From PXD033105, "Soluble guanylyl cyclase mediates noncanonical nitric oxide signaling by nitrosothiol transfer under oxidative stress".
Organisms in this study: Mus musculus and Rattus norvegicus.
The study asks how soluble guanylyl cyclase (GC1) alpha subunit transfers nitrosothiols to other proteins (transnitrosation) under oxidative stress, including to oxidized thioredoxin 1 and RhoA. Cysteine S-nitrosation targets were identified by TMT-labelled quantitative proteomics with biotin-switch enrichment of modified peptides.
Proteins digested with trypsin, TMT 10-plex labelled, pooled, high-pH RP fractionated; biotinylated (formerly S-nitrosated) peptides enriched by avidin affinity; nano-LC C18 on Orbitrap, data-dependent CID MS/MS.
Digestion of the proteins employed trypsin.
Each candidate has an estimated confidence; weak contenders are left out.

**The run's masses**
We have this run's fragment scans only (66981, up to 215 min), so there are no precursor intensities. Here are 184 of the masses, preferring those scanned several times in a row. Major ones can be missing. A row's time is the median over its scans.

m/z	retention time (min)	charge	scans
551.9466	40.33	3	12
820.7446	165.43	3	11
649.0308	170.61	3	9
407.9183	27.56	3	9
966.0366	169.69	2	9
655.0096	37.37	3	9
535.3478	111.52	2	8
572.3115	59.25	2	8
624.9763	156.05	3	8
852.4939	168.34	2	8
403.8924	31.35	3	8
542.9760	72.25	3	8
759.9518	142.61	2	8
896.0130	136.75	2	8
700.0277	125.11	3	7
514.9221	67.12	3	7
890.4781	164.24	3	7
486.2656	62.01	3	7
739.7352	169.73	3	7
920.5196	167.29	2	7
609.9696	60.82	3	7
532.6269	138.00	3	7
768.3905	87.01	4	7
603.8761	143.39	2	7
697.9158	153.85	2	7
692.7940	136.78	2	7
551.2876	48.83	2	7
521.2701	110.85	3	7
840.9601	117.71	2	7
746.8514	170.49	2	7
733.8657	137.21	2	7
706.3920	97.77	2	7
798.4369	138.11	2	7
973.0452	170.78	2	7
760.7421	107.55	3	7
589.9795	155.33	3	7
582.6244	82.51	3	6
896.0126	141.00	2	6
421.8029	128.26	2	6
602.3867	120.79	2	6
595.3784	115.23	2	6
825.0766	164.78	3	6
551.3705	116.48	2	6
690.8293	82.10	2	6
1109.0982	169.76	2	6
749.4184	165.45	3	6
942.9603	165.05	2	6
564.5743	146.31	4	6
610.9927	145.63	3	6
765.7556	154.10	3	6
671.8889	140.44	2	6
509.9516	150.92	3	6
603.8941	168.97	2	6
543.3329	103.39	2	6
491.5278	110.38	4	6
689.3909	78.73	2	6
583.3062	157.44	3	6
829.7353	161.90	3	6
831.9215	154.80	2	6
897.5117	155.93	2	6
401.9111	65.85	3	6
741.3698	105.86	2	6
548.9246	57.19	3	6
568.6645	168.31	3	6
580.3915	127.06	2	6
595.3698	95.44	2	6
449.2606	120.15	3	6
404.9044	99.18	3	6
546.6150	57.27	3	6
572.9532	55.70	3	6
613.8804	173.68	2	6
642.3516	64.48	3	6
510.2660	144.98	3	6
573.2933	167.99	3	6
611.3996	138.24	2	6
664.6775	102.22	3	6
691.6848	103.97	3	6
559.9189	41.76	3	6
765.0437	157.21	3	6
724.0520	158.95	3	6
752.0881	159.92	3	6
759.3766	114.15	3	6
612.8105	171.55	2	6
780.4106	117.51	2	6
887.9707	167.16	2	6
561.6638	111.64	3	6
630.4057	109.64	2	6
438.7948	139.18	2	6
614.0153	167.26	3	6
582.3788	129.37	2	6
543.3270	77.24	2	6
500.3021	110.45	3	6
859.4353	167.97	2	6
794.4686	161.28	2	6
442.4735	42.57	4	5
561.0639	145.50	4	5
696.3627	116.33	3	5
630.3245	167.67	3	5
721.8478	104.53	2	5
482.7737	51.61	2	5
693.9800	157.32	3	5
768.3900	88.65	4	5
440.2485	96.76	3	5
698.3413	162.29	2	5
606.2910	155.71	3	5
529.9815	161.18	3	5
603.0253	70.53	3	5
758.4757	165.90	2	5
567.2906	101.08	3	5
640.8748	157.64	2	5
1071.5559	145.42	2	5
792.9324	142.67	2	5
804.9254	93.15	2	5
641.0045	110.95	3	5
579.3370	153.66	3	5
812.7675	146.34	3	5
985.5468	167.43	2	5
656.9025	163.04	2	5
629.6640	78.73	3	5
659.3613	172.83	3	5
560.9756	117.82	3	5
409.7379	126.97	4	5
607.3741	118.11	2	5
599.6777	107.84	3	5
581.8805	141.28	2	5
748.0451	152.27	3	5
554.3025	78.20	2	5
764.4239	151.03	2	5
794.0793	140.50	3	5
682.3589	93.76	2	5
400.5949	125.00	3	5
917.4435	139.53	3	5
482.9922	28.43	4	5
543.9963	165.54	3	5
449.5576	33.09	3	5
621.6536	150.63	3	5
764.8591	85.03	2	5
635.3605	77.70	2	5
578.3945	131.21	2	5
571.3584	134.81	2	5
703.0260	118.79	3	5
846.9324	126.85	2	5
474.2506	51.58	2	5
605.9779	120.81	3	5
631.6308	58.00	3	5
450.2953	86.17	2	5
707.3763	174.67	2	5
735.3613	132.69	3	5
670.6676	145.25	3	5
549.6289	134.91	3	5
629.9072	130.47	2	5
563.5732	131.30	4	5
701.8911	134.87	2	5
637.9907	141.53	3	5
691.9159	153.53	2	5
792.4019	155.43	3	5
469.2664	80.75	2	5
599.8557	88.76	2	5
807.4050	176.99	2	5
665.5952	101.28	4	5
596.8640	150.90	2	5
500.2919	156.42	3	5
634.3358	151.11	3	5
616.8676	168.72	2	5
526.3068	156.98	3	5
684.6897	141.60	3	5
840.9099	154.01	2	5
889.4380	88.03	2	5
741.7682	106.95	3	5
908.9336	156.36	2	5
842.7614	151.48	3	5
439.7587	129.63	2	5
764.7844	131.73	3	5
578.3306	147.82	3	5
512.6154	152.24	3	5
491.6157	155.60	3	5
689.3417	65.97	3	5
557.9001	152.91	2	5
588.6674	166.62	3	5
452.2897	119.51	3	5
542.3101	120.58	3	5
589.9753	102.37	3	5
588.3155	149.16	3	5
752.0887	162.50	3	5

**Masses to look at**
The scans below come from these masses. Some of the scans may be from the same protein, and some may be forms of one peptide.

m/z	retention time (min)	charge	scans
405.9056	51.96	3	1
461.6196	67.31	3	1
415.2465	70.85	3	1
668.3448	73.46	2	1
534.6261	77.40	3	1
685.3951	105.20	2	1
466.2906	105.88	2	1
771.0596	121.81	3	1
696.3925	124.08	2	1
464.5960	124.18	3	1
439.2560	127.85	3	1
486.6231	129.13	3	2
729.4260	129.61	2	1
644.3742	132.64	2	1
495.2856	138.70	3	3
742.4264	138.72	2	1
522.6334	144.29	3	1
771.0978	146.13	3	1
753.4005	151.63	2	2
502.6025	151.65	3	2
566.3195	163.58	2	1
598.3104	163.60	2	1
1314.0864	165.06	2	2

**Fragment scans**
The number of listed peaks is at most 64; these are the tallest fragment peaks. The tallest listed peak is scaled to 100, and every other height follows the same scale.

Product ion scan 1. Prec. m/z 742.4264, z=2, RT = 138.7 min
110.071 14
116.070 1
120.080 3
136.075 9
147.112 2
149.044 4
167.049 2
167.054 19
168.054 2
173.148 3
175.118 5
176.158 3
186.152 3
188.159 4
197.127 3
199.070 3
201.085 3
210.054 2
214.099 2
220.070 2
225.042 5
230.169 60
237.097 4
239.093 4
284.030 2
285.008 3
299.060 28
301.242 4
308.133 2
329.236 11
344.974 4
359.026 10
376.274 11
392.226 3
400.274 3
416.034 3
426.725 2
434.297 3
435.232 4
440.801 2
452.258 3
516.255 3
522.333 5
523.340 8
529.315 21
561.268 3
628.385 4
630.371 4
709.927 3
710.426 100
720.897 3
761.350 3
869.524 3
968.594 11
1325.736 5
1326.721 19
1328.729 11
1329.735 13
Peaks accounted for: 175.12 is y1 +R; 516.26 is y4 +PPM(ox); 329.24 is b1 +(tmt)-V; 400.27 is b2 +A; 529.32 is b3 +E; 628.39 is b4 +V; 869.52 is b6 +LQ; 968.59 is b7 +V; 452.26 is y4-64; 301.24 is a1; 710.43 is precursor-64(2+); 230.17 is whole tag
Suggested sequence: (tmt)-VAEVLQVPPM(ox)R (very likely, 90%)

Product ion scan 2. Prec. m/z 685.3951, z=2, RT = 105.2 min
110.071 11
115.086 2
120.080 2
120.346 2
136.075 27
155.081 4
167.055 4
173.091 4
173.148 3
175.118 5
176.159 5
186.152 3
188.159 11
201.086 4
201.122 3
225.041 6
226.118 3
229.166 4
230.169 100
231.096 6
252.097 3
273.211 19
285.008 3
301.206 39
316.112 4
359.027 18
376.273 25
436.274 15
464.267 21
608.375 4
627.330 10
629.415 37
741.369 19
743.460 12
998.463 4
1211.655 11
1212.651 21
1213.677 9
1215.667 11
Peaks accounted for: 376.27 is y1 +K(tmt); 629.42 is y4 +PGV; 743.46 is y5 +N; 301.21 is b1 +(tmt)-A; 464.27 is b2 +Y; 627.33 is b3 +Y; 741.37 is b4 +N; 273.21 is a1; 436.27 is a2; 155.08 is int. PG; 136.08 is imm(Y); 230.17 is whole tag
Suggested sequence: (tmt)-AYYNPGVK(tmt) (near certain, 99%)

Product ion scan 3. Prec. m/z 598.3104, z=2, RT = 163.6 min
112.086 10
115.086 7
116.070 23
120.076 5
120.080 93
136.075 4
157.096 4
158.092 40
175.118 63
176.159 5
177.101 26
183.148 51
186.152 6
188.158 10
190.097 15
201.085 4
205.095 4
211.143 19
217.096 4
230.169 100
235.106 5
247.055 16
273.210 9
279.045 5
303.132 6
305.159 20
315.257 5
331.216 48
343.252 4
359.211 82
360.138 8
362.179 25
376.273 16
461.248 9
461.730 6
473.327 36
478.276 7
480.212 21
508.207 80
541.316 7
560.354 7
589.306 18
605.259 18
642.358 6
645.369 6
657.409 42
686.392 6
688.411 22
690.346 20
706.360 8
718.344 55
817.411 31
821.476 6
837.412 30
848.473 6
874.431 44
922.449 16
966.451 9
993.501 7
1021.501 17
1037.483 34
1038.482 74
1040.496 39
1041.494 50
Peaks accounted for: 175.12 is y1 +R; 478.28 is y4 +VGF; 688.41 is y6 +PI; 837.41 is y7 +C(mmts); 359.21 is b1 +(tmt)-E; 508.21 is b2 +C(mmts); 605.26 is b3 +P; 718.34 is b4 +I; 817.41 is b5 +V; 874.43 is b6 +G; 1021.50 is b7 +F; 158.09 is y1-17; 305.16 is y2-17; 362.18 is y3-17; 461.25 is y4-17; 331.22 is a1; 480.21 is a2; 690.35 is a4; 993.50 is a7; 589.31 is precursor-18(2+); 157.10 is int. VG; 177.10 is int. GF-28; 183.15 is int. PI-28; 205.10 is int. GF; 211.14 is int. PI; 247.06 is int. C(mmts)P; 360.14 is int. C(mmts)PI; 112.09 is imm(R-17); 120.08 is imm(F); 230.17 is whole tag
Suggested sequence: (tmt)-EC(mmts)PIVGFR (near certain, 99%)

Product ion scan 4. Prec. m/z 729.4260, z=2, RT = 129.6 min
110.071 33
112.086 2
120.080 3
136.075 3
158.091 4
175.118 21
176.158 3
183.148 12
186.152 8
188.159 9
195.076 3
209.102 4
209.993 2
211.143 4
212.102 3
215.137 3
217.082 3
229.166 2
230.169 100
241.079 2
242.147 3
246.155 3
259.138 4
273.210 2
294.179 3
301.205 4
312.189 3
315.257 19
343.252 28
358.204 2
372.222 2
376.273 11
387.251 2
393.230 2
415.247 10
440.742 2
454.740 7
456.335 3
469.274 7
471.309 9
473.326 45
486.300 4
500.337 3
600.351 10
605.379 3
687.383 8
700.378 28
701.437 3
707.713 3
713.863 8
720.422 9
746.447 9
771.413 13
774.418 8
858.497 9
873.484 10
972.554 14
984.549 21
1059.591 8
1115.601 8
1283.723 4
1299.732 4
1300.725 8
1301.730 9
Peaks accounted for: 175.12 is y1 +R; 486.30 is y4 +PLT; 858.50 is y8; 1115.60 is y10 +QE; 343.25 is b1 +(tmt)-L; 471.31 is b2 +Q; 600.35 is b3 +E; 687.38 is b4 +S; 774.42 is b5 +S; 873.48 is b6 +V; 972.55 is b7 +V; 1283.72 is b10 +PLT; 158.09 is y1-17; 259.14 is y2-17; 372.22 is y3-17; 469.27 is y4-17; 315.26 is a1; 720.42 is precursor-18(2+); 294.18 is int. PLT-18; 312.19 is int. PLT; 112.09 is imm(R-17); 230.17 is whole tag
Suggested sequence: (tmt)-LQESSVVPLTR (near certain, 99%)

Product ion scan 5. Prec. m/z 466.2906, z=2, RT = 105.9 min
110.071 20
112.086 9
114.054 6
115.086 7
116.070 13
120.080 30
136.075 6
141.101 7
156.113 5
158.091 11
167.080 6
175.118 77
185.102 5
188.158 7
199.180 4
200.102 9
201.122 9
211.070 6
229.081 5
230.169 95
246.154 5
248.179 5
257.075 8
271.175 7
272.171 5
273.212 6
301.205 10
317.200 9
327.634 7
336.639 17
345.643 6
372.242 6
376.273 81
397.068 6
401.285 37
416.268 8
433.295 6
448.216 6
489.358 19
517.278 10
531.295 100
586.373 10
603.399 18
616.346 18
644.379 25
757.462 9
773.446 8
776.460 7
Peaks accounted for: none
Suggested sequence: none found

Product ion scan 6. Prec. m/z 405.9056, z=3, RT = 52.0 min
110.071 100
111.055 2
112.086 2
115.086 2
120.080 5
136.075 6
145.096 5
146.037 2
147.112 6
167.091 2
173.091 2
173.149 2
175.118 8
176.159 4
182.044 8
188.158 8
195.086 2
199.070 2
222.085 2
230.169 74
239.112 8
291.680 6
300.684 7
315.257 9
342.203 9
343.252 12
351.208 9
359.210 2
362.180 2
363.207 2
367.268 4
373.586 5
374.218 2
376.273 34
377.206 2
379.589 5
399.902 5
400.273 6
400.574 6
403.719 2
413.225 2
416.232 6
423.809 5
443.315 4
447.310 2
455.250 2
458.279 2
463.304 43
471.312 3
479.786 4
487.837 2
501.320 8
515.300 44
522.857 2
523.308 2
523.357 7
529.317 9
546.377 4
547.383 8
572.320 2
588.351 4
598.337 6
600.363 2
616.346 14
Peaks accounted for: 376.27 is y1 +K(tmt); 463.30 is y2 +S; 600.36 is y3 +H; 300.68 is y3(2+); 351.21 is y4(2+) +T; 343.25 is b1 +(tmt)-I; 400.27 is b2 +G; 515.30 is b3 +D; 616.35 is b4 +T; 377.21 is b5(2+) +H; 291.68 is y3-18(2+); 342.20 is y4-18(2+); 598.34 is b4-18; 315.26 is a1; 588.35 is a4; 399.90 is precursor-18(3+); 239.11 is int. TH; 110.07 is imm(H); 230.17 is whole tag
Suggested sequence: (tmt)-IGDTHSK(tmt) (toss-up, 50%); alternatively (tmt)-LGDTHSK(tmt) (toss-up, 50%)
Mass alone cannot separate the I and L versions.

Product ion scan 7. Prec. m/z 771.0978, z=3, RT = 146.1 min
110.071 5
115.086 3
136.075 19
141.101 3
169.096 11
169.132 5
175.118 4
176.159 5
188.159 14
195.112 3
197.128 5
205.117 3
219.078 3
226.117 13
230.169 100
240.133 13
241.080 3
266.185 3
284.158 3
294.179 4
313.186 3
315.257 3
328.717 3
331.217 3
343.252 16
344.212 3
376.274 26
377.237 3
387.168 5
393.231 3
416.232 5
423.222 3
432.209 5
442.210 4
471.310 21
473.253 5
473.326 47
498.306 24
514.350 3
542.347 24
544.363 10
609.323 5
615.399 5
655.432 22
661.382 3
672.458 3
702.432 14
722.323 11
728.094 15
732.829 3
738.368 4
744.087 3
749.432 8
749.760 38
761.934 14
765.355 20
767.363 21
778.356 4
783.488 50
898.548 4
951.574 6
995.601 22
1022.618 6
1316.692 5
Peaks accounted for: 376.27 is y1 +K(tmt); 473.33 is y2 +P; 544.36 is y3 +A; 615.40 is y4 +A; 702.43 is y5 +S; 898.55 is y7 +PV; 995.60 is y8 +P; 498.31 is y8(2+); 343.25 is b1 +(tmt)-L; 471.31 is b2 +Q; 542.35 is b3 +A; 655.43 is b4 +L; 783.49 is b5 +Q; 951.57 is b7 +PA; 1022.62 is b8 +A; 1316.69 is b10 +M(ox)M(ox); 315.26 is a1; 514.35 is a3; 749.76 is precursor-64(3+); 141.10 is int. PA-28; 169.10 is int. PA; 169.13 is int. PV-28; 195.11 is int. PP; 197.13 is int. PV; 219.08 is int. AM(ox); 226.12 is int. QP; 240.13 is int. PAA; 284.16 is int. PVS; 294.18 is int. PPV; 313.19 is int. QAL; 387.17 is int. PAAM(ox); 230.17 is whole tag
Suggested sequence: (tmt)-LQALQPAAM(ox)M(ox)PPVSAAPK(tmt) (near certain, 99%)

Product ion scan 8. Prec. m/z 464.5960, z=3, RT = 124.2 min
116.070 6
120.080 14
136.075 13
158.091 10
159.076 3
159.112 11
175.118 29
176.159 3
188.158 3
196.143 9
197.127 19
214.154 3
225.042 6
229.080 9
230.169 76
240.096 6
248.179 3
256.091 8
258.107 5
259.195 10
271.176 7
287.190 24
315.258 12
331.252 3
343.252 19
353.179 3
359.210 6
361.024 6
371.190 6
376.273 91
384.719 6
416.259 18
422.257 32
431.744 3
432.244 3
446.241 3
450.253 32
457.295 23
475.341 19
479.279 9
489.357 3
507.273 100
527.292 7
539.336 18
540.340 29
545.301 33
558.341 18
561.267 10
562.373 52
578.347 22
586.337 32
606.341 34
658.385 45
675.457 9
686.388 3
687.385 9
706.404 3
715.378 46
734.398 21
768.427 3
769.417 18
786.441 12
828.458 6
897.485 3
Peaks accounted for: 175.12 is y1 +R; 416.26 is y3 +QI; 545.30 is y4 +E; 658.39 is y5 +I; 786.44 is y6 +Q; 287.19 is b1 +(tmt)-G; 450.25 is b2 +Y; 507.27 is b3 +G; 606.34 is b4 +V; 734.40 is b5 +Q; 158.09 is y1-17; 271.18 is y2-17; 527.29 is y4-18; 768.43 is y6-18; 769.42 is y6-17; 384.72 is y6-18(2+); 432.24 is b2-18; 259.20 is a1; 422.26 is a2; 479.28 is a3; 578.35 is a4; 706.40 is a5; 240.10 is int. EQ-18; 258.11 is int. EQ; 353.18 is int. QIE-18; 371.19 is int. QIE; 136.08 is imm(Y); 230.17 is whole tag
Suggested sequence: (tmt)-GYGVQIEQIR (near certain, 99%)

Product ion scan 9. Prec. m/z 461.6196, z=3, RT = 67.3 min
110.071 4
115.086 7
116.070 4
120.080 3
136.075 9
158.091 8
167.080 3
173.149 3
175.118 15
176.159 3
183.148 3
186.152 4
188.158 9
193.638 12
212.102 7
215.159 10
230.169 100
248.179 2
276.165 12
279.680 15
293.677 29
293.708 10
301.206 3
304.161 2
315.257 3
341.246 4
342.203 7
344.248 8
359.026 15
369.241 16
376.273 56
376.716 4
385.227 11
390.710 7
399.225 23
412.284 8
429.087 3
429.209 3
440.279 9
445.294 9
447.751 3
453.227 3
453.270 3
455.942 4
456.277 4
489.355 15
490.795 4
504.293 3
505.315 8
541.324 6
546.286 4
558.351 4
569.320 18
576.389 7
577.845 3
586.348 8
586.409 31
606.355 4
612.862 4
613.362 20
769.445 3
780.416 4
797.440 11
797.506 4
Peaks accounted for: 376.27 is y1 +K(tmt); 489.36 is y2 +L; 586.41 is y3 +P; 293.71 is y3(2+); 797.51 is y5 +PN; 193.64 is b1(2+) +(tmt)-R; 586.35 is b3 +AE; 293.68 is b3(2+); 342.20 is b4(2+) +P; 797.44 is b5 +N; 399.23 is b5(2+); 447.75 is b6(2+) +P; 504.29 is b7(2+) +L; 440.28 is b2-17; 569.32 is b3-17; 780.42 is b5-17; 390.71 is b5-17(2+); 558.35 is a3; 769.45 is a5; 455.94 is precursor-17(3+); 212.10 is int. PN; 230.17 is whole tag; 456.28 is precursor-17(3+) iso1
Suggested sequence: (tmt)-RAEPNPLK(tmt) (near certain, 99%)

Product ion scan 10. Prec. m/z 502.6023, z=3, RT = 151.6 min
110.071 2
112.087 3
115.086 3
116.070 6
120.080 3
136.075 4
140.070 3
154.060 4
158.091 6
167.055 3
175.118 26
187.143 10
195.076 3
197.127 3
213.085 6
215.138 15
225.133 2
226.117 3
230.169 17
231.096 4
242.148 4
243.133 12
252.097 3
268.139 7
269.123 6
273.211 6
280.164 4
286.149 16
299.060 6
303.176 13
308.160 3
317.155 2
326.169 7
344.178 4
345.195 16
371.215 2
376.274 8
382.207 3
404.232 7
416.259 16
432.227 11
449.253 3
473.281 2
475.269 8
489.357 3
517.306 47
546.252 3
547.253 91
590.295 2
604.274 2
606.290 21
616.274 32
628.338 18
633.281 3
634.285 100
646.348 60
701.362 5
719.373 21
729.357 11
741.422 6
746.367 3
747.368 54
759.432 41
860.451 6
Peaks accounted for: 175.12 is y1 +R; 303.18 is y2 +Q; 416.26 is y3 +L; 517.31 is y4 +T; 646.35 is y5 +E; 759.43 is y6 +L; 345.20 is b1 +(tmt)-D; 432.23 is b2 +S; 547.25 is b3 +D; 634.29 is b4 +S; 747.37 is b5 +I; 860.45 is b6 +L; 158.09 is y1-17; 286.15 is y2-17; 628.34 is y5-18; 741.42 is y6-18; 371.22 is y6-18(2+); 616.27 is b4-18; 729.36 is b5-18; 404.23 is a2; 606.29 is a4; 719.37 is a5; 187.14 is int. TL-28; 197.13 is int. TL-18; 213.09 is int. ET-18; 215.14 is int. TL; 231.10 is int. ET; 242.15 is int. LQ; 243.13 is int. LE; 326.17 is int. LET-18; 344.18 is int. LET; 112.09 is imm(R-17); 230.17 is whole tag
Suggested sequence: (tmt)-DSDSILETLQR (near certain, 99%)

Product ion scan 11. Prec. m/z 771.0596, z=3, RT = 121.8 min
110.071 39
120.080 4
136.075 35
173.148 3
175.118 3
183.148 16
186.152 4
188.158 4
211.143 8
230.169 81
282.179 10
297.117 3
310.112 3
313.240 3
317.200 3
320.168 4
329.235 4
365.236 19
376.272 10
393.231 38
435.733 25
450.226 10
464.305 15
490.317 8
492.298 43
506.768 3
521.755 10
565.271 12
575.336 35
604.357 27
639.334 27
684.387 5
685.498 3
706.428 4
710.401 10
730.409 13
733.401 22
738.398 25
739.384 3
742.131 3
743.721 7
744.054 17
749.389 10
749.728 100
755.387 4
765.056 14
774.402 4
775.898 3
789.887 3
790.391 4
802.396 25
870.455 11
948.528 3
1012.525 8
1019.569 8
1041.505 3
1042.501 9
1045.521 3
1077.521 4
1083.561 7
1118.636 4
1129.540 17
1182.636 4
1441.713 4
Peaks accounted for: 376.27 is y1 +K(tmt); 490.32 is y2 +N; 604.36 is y3 +N; 733.40 is y4 +E; 870.46 is y5 +H; 435.73 is y5(2+); 1042.50 is y7 +GD; 521.76 is y7(2+); 1129.54 is y8 +S; 565.27 is y8(2+); 755.39 is y12(2+); 393.23 is b1 +(tmt)-Y; 492.30 is b2 +V; 639.33 is b3 +M(ox); 802.40 is b4 +Y; 1012.53 is b6 +PI; 1083.56 is b7 +A; 1182.64 is b8 +V; 1441.71 is b11 +SGD; 789.89 is b12(2+) +H; 575.34 is b3-64; 738.40 is b4-64; 948.53 is b6-64; 1019.57 is b7-64; 1118.64 is b8-64; 365.24 is a1; 464.31 is a2; 774.40 is a4; 749.73 is precursor-64(3+); 765.06 is precursor-18(3+); 183.15 is int. PI-28; 211.14 is int. PI; 282.18 is int. PIA; 310.11 is int. GDH; 110.07 is imm(H); 136.08 is imm(Y); 230.17 is whole tag; 790.39 is b12(2+) iso1
Suggested sequence: (tmt)-YVM(ox)YPIAVSGDHENNK(tmt) (near certain, 99%)

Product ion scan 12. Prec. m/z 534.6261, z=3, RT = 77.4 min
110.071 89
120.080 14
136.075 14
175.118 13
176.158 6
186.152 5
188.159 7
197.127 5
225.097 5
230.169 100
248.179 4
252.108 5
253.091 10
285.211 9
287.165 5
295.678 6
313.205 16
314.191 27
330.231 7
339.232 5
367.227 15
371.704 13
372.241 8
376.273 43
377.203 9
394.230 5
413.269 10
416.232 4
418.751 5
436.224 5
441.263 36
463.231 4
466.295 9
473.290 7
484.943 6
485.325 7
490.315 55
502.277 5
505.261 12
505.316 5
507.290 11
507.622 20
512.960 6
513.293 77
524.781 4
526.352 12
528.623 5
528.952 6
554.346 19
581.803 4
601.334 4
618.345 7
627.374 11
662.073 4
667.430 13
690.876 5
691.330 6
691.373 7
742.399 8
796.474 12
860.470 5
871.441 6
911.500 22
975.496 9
Peaks accounted for: 376.27 is y1 +K(tmt); 490.32 is y2 +N; 627.37 is y3 +H; 314.19 is y3(2+); 742.40 is y4 +D; 371.70 is y4(2+); 871.44 is y5 +E; 436.22 is y5(2+); 377.20 is b1 +(tmt)-M(ox); 505.26 is b2 +Q; 618.35 is b3 +I; 860.47 is b5 +LE; 975.50 is b6 +D; 473.29 is y2-17; 441.26 is b2-64; 554.35 is b3-64; 667.43 is b4-64; 796.47 is b5-64; 911.50 is b6-64; 513.29 is precursor-64(3+); 528.62 is precursor-18(3+); 528.95 is precursor-17(3+); 110.07 is imm(H); 230.17 is whole tag
Suggested sequence: (tmt)-M(ox)QILEDHNK(tmt) (near certain, 99%)

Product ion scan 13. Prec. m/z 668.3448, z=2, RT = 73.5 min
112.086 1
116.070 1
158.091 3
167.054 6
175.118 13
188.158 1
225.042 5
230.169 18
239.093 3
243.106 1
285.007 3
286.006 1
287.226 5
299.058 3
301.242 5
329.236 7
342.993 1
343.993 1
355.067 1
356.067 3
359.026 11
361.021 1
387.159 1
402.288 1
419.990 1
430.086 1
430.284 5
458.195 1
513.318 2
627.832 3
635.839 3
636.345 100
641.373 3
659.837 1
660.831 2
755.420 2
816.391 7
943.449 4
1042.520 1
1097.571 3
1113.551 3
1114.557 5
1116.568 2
Peaks accounted for: none
Suggested sequence: not identified

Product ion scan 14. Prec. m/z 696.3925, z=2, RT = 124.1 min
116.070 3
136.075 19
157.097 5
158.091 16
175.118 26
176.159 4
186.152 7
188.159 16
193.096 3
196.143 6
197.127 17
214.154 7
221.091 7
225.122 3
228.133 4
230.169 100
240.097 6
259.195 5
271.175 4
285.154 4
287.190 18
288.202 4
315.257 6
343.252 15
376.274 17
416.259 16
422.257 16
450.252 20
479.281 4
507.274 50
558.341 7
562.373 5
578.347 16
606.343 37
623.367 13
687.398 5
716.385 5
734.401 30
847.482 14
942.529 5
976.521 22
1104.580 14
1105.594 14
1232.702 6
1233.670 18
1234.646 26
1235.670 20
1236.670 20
The same neutral mass as scan 8, at another charge and at about the same time. The peaks in common include scan 8's b1, b2, b3, b4, b5, y1 and y3.
Peaks accounted for: 175.12 is y1 +R; 288.20 is y2 +I; 416.26 is y3 +Q; 942.53 is y8; 1105.59 is y9 +Y; 287.19 is b1 +(tmt)-G; 450.25 is b2 +Y; 507.27 is b3 +G; 606.34 is b4 +V; 734.40 is b5 +Q; 847.48 is b6 +I; 976.52 is b7 +E; 1104.58 is b8 +Q; 158.09 is y1-17; 271.18 is y2-17; 716.39 is b5-18; 259.20 is a1; 422.26 is a2; 479.28 is a3; 578.35 is a4; 157.10 is int. GV; 193.10 is int. YG-28; 221.09 is int. YG; 228.13 is int. VQ; 285.15 is int. GVQ; 136.08 is imm(Y); 230.17 is whole tag
Suggested sequence: (tmt)-GYGVQIEQIR (near certain, 99%)

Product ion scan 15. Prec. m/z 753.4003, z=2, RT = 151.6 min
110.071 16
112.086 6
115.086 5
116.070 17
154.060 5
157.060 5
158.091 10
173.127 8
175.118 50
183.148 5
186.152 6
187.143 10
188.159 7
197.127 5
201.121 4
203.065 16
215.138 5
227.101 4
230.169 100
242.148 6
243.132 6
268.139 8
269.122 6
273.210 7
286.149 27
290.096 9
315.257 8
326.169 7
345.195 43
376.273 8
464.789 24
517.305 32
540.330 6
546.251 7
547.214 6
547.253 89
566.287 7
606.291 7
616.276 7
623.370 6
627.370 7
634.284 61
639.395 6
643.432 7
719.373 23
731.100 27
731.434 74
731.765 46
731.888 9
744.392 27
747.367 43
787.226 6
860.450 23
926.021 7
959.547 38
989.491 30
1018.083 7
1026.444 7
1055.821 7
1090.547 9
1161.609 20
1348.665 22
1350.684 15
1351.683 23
Same neutral mass as scan 10, at another charge and at about the same time. Recurring here: scan 10's b1, b3, b4, b5, b6, y1 and y4.
Peaks accounted for: 175.12 is y1 +R; 517.31 is y4 +TLQ; 959.55 is y8; 1161.61 is y10 +SD; 345.20 is b1 +(tmt)-D; 547.25 is b3 +SD; 634.28 is b4 +S; 747.37 is b5 +I; 860.45 is b6 +L; 989.49 is b7 +E; 1090.55 is b8 +T; 158.09 is y1-17; 286.15 is y2-17; 616.28 is b4-18; 606.29 is a4; 719.37 is a5; 744.39 is precursor-18(2+); 173.13 is int. SI-28; 187.14 is int. TL-28; 197.13 is int. TL-18; 201.12 is int. SI; 203.07 is int. SD; 215.14 is int. TL; 242.15 is int. LQ; 243.13 is int. LE; 290.10 is int. SDS; 112.09 is imm(R-17); 230.17 is whole tag
Suggested sequence: (tmt)-DSDSILETLQR (near certain, 99%)

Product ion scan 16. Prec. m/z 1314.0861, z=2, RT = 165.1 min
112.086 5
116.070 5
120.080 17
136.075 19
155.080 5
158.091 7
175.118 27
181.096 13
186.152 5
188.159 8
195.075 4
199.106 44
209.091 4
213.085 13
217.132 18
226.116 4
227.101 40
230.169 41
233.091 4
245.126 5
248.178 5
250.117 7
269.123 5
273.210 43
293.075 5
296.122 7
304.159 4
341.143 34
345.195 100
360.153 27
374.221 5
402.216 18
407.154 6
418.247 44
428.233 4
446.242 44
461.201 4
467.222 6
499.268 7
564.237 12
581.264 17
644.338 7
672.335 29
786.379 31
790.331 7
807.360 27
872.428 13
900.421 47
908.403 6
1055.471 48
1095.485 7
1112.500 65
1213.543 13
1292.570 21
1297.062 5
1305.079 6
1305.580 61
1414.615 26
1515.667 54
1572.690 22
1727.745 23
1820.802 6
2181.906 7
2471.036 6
Peaks accounted for: 175.12 is y1 +R; 304.16 is y2 +E; 467.22 is y3 +Y; 581.26 is y4 +N; 807.36 is y6 +PE; 908.40 is y7 +T; 1055.47 is y8 +F; 1414.62 is y11 +PFD; 1515.67 is y12 +T; 1727.75 is y14 +PD; 2181.91 is y18; 345.20 is b1 +(tmt)-D; 446.24 is b2 +T; 672.34 is b4 +PE; 786.38 is b5 +N; 900.42 is b6 +N; 1112.50 is b8 +PD; 1213.54 is b9 +T; 1572.69 is b12 +PFD; 1820.80 is b14 +FT; 158.09 is y1-17; 564.24 is y4-17; 790.33 is y6-17; 428.23 is b2-18; 418.25 is a2; 644.34 is a4; 872.43 is a6; 1305.08 is precursor-18(2+); 1305.58 is precursor-17(2+); 181.10 is int. TP-18; 199.11 is int. TP; 209.09 is int. PE-18; 213.09 is int. PD; 217.13 is int. PF-28; 227.10 is int. PE; 245.13 is int. PF; 341.14 is int. PEN; 360.15 is int. PFD; 407.15 is int. ENY; 461.20 is int. DTPF; 112.09 is imm(R-17); 120.08 is imm(F); 136.08 is imm(Y); 230.17 is whole tag
Suggested sequence: (tmt)-DTPENNPDTPFDFTPENYER (near certain, 99%)

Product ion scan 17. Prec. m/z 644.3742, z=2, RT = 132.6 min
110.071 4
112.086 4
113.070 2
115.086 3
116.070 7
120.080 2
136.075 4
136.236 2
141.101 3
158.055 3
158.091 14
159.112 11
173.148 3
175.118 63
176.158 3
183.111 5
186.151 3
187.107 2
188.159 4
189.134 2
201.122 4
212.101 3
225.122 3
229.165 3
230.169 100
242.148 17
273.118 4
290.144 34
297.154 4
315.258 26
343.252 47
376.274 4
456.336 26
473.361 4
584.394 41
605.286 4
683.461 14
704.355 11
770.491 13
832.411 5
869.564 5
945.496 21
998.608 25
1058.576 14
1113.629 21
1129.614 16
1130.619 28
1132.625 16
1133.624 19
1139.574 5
Peaks accounted for: 175.12 is y1 +R; 290.14 is y2 +D; 605.29 is y5 +SVE; 704.36 is y6 +V; 832.41 is y7 +Q; 945.50 is y8 +L; 343.25 is b1 +(tmt)-L; 456.34 is b2 +L; 584.39 is b3 +Q; 683.46 is b4 +V; 770.49 is b5 +S; 869.56 is b6 +V; 998.61 is b7 +E; 1113.63 is b8 +D; 158.09 is y1-17; 273.12 is y2-17; 315.26 is a1; 159.11 is int. VS-28; 187.11 is int. VS; 242.15 is int. LQ; 112.09 is imm(R-17); 230.17 is whole tag
Suggested sequence: (tmt)-LLQVSVEDR (near certain, 99%)

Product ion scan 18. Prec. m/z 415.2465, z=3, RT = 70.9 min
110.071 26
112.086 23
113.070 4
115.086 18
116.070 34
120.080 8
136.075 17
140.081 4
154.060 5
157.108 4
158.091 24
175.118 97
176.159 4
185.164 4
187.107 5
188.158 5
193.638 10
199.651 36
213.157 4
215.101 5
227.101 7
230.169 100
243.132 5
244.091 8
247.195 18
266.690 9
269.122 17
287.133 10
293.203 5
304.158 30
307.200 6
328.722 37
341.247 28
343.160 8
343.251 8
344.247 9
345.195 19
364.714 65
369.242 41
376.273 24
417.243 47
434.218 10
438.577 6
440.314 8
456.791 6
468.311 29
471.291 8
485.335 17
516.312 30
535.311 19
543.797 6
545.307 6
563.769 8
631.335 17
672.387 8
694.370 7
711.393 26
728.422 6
Peaks accounted for: 175.12 is y1 +R; 304.16 is y2 +E; 417.24 is y3 +I; 516.31 is y4 +V; 631.34 is y5 +D; 193.64 is b1(2+) +(tmt)-R; 485.34 is b2 +V; 307.20 is b3(2+) +Q; 728.42 is b4 +D; 364.71 is b4(2+); 535.31 is b7(2+) +VIE; 157.11 is y1-18; 158.09 is y1-17; 287.13 is y2-17; 468.31 is b2-17; 711.39 is b4-17; 185.16 is int. VI-28; 187.11 is int. DV-28; 213.16 is int. VI; 215.10 is int. DV; 243.13 is int. IE; 244.09 is int. QD; 343.16 is int. VQD; 112.09 is imm(R-17); 230.17 is whole tag
Suggested sequence: (tmt)-RVQDVIER (near certain, 99%)

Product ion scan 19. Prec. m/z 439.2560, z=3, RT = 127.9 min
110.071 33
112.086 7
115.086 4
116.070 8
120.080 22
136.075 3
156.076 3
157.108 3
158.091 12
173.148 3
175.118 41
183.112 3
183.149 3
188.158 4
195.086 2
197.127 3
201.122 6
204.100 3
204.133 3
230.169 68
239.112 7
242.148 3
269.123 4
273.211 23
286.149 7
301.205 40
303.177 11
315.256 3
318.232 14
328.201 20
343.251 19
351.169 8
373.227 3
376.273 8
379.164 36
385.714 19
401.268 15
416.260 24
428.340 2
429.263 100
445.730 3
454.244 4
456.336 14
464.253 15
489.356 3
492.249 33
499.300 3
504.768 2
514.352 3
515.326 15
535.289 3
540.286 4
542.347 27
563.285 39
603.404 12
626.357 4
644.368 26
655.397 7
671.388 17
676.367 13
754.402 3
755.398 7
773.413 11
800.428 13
Peaks accounted for: 175.12 is y1 +R; 303.18 is y2 +Q; 416.26 is y3 +L; 515.33 is y4 +V; 644.37 is y5 +E; 773.41 is y6 +E; 301.21 is b1 +(tmt)-A; 429.26 is b2 +Q; 542.35 is b3 +I; 671.39 is b4 +E; 800.43 is b5 +E; 157.11 is y1-18; 158.09 is y1-17; 286.15 is y2-17; 626.36 is y5-18; 755.40 is y6-18; 273.21 is a1; 401.27 is a2; 514.35 is a3; 242.15 is int. QI; 112.09 is imm(R-17); 230.17 is whole tag
Suggested sequence: (tmt)-AQIEEVLQR picked at isotope +1 (near certain, 99%)

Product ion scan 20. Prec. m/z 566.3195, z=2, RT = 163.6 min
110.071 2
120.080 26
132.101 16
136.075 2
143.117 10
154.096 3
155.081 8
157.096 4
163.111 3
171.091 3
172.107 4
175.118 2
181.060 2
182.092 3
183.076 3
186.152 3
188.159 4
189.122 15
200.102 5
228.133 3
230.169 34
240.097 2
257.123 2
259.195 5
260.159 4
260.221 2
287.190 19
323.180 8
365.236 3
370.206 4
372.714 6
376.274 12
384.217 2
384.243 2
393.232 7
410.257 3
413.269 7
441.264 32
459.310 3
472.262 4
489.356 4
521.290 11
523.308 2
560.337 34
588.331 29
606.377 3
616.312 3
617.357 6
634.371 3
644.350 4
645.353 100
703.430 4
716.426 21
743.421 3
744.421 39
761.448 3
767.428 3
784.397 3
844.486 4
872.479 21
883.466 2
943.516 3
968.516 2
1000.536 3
Peaks accounted for: 132.10 is y1 +L; 189.12 is y2 +G; 260.16 is y3 +A; 287.19 is b1 +(tmt)-G; 384.24 is b2 +P; 441.26 is b3 +G; 588.33 is b4 +F; 645.35 is b5 +G; 744.42 is b6 +V; 872.48 is b7 +Q; 943.52 is b8 +A; 1000.54 is b9 +G; 370.21 is y4-18; 259.20 is a1; 413.27 is a3; 560.34 is a4; 617.36 is a5; 716.43 is a6; 844.49 is a7; 155.08 is int. PG; 157.10 is int. GV; 172.11 is int. QA-28; 200.10 is int. QA; 228.13 is int. VQ; 257.12 is int. QAG; 120.08 is imm(F); 230.17 is whole tag
Suggested sequence: (tmt)-GPGFGVQAGL (near certain, 99%)

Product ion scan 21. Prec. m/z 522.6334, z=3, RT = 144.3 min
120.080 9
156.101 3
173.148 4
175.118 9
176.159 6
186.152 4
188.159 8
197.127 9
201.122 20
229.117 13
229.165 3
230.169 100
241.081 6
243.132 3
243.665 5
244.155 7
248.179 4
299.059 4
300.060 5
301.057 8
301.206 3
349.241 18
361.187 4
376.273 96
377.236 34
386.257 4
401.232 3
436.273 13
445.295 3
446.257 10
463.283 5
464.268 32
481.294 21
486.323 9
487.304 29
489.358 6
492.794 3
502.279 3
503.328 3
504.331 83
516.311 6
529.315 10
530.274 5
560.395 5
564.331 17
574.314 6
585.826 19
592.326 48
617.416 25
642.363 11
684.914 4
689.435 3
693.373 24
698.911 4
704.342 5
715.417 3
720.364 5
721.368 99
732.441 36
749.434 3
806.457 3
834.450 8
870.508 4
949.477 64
Peaks accounted for: 376.27 is y1 +K(tmt); 504.33 is y2 +Q; 617.42 is y3 +I; 732.44 is y4 +D; 377.24 is b1 +(tmt)-F; 464.27 is b2 +S; 592.33 is b3 +Q; 721.37 is b4 +E; 834.45 is b5 +I; 949.48 is b6 +D; 486.32 is y2-18; 487.30 is y2-17; 244.16 is y2-17(2+); 715.42 is y4-17; 446.26 is b2-18; 574.31 is b3-18; 704.34 is b4-17; 349.24 is a1; 436.27 is a2; 564.33 is a3; 693.37 is a4; 806.46 is a5; 201.12 is int. ID-28; 229.12 is int. ID; 243.13 is int. EI; 120.08 is imm(F); 230.17 is whole tag
Suggested sequence: (tmt)-FSQEIDIQK(tmt) (near certain, 99%)

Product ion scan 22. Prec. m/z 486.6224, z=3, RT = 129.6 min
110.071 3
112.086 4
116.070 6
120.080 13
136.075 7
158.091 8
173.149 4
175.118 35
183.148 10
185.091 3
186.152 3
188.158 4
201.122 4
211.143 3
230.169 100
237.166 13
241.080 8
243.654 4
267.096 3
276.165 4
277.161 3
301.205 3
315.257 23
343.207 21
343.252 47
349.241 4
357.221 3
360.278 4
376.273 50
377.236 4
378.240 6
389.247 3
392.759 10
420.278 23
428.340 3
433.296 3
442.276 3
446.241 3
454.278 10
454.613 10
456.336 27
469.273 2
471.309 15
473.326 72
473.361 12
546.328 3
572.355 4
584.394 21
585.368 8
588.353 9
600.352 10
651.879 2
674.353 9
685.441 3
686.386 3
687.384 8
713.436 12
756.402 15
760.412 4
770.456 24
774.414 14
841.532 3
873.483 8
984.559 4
Same neutral mass as scan 4, in a different charge state and at about the same time. The peaks in common include that scan's b1, b2, b3, b4, b5, b6 and y1.
Peaks accounted for: 175.12 is y1 +R; 276.17 is y2 +T; 389.25 is y3 +L; 243.65 is y4(2+) +P; 585.37 is y5 +V; 343.25 is b1 +(tmt)-L; 471.31 is b2 +Q; 600.35 is b3 +E; 687.38 is b4 +S; 774.41 is b5 +S; 873.48 is b6 +V; 158.09 is y1-17; 469.27 is y4-17; 377.24 is y7-18(2+); 756.40 is b5-18; 315.26 is a1; 572.36 is a3; 112.09 is imm(R-17); 230.17 is whole tag
Suggested sequence: (tmt)-LQESSVVPLTR (near certain, 99%)

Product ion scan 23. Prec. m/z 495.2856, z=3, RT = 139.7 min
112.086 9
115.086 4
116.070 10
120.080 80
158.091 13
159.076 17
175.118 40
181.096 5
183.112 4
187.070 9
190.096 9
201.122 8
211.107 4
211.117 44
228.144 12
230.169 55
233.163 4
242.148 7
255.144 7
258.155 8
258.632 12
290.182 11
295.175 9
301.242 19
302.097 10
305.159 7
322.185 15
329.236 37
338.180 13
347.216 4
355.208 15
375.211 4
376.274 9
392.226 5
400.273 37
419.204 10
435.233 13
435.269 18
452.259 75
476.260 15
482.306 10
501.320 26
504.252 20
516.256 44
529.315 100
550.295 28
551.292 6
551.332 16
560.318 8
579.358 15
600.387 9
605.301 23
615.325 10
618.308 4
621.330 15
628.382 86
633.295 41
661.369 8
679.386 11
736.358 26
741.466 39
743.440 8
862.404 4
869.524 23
Same neutral mass as scan 1, in a different charge state. The peaks in common include scan 1's b1, b2, b3, b4, b6, y1 and y4.
Peaks accounted for: 175.12 is y1 +R; 419.20 is y3 +PM(ox); 516.26 is y4 +P; 258.63 is y4(2+); 615.33 is y5 +V; 329.24 is b1 +(tmt)-V; 400.27 is b2 +A; 529.32 is b3 +E; 628.38 is b4 +V; 741.47 is b5 +L; 869.52 is b6 +Q; 158.09 is y1-17; 258.16 is y2-64; 355.21 is y3-64; 452.26 is y4-64; 679.39 is y6-64; 301.24 is a1; 501.32 is a3; 600.39 is a4; 112.09 is imm(R-17); 230.17 is whole tag
Suggested sequence: (tmt)-VAEVLQVPPM(ox)R (near certain, 99%)

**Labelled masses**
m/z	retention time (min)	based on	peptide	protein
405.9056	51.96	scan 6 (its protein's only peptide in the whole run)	(tmt)-IGDTHSK(tmt) (I or L uncertain)	Sod3 (rests on one peptide)
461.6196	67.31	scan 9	(tmt)-RAEPNPLK(tmt)	Adam17
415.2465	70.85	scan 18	(tmt)-RVQDVIER	Adam17
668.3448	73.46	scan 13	unknown	-
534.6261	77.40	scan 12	(tmt)-M(ox)QILEDHNK(tmt)	Utrn (or a close relative)
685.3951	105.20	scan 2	(tmt)-AYYNPGVK(tmt)	Adam17
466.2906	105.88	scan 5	unknown	-
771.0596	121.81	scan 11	(tmt)-YVM(ox)YPIAVSGDHENNK(tmt)	Adam17
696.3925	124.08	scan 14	(tmt)-GYGVQIEQIR	Adam17
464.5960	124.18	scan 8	(tmt)-GYGVQIEQIR	Adam17
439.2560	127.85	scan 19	(tmt)-AQIEEVLQR picked at isotope +1	Utrn
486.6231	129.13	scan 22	(tmt)-LQESSVVPLTR	Nudt18
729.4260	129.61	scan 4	(tmt)-LQESSVVPLTR	Nudt18
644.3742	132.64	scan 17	(tmt)-LLQVSVEDR	Utrn
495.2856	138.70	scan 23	(tmt)-VAEVLQVPPM(ox)R	Ndufv2
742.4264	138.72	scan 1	(tmt)-VAEVLQVPPM(ox)R	Ndufv2
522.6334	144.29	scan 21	(tmt)-FSQEIDIQK(tmt)	Utrn
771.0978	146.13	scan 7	(tmt)-LQALQPAAM(ox)M(ox)PPVSAAPK(tmt)	Adam17
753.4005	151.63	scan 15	(tmt)-DSDSILETLQR	Ndufv2
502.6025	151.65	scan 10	(tmt)-DSDSILETLQR	Ndufv2
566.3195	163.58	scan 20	(tmt)-GPGFGVQAGL	Ndufv2
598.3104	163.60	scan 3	(tmt)-EC(mmts)PIVGFR	Utrn
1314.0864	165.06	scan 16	(tmt)-DTPENNPDTPFDFTPENYER	Ndufv2

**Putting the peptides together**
- Scans 1, 10, 15, 16, 20 and 23: 4 peptides of NADH dehydrogenase [ubiquinone] flavoprotein 2, mitochondrial (Ndufv2, P19234, Rattus norvegicus). These scans cover residues 42-61, 100-110, 143-153 and 239-248 of its 248 residues.
- Scans 2, 7, 8, 9, 11, 14 and 18: 6 peptides of Disintegrin and metalloproteinase domain-containing protein 17 (Adam17, Q9Z1K9, Rattus norvegicus). These scans cover residues 215-222, 274-283, 368-375, 433-448, 644-651 and 739-756 of its 827 residues.
- Scans 3, 12, 17, 19 and 21: 5 peptides of Utrophin (Utrn, G3V7L1, Rattus norvegicus). These scans cover residues 1109-1117, 1799-1807, 2770-2778, 3062-3069 and 3319-3327 of its 3419 residues. 1 of the peptides could also come from a close relative.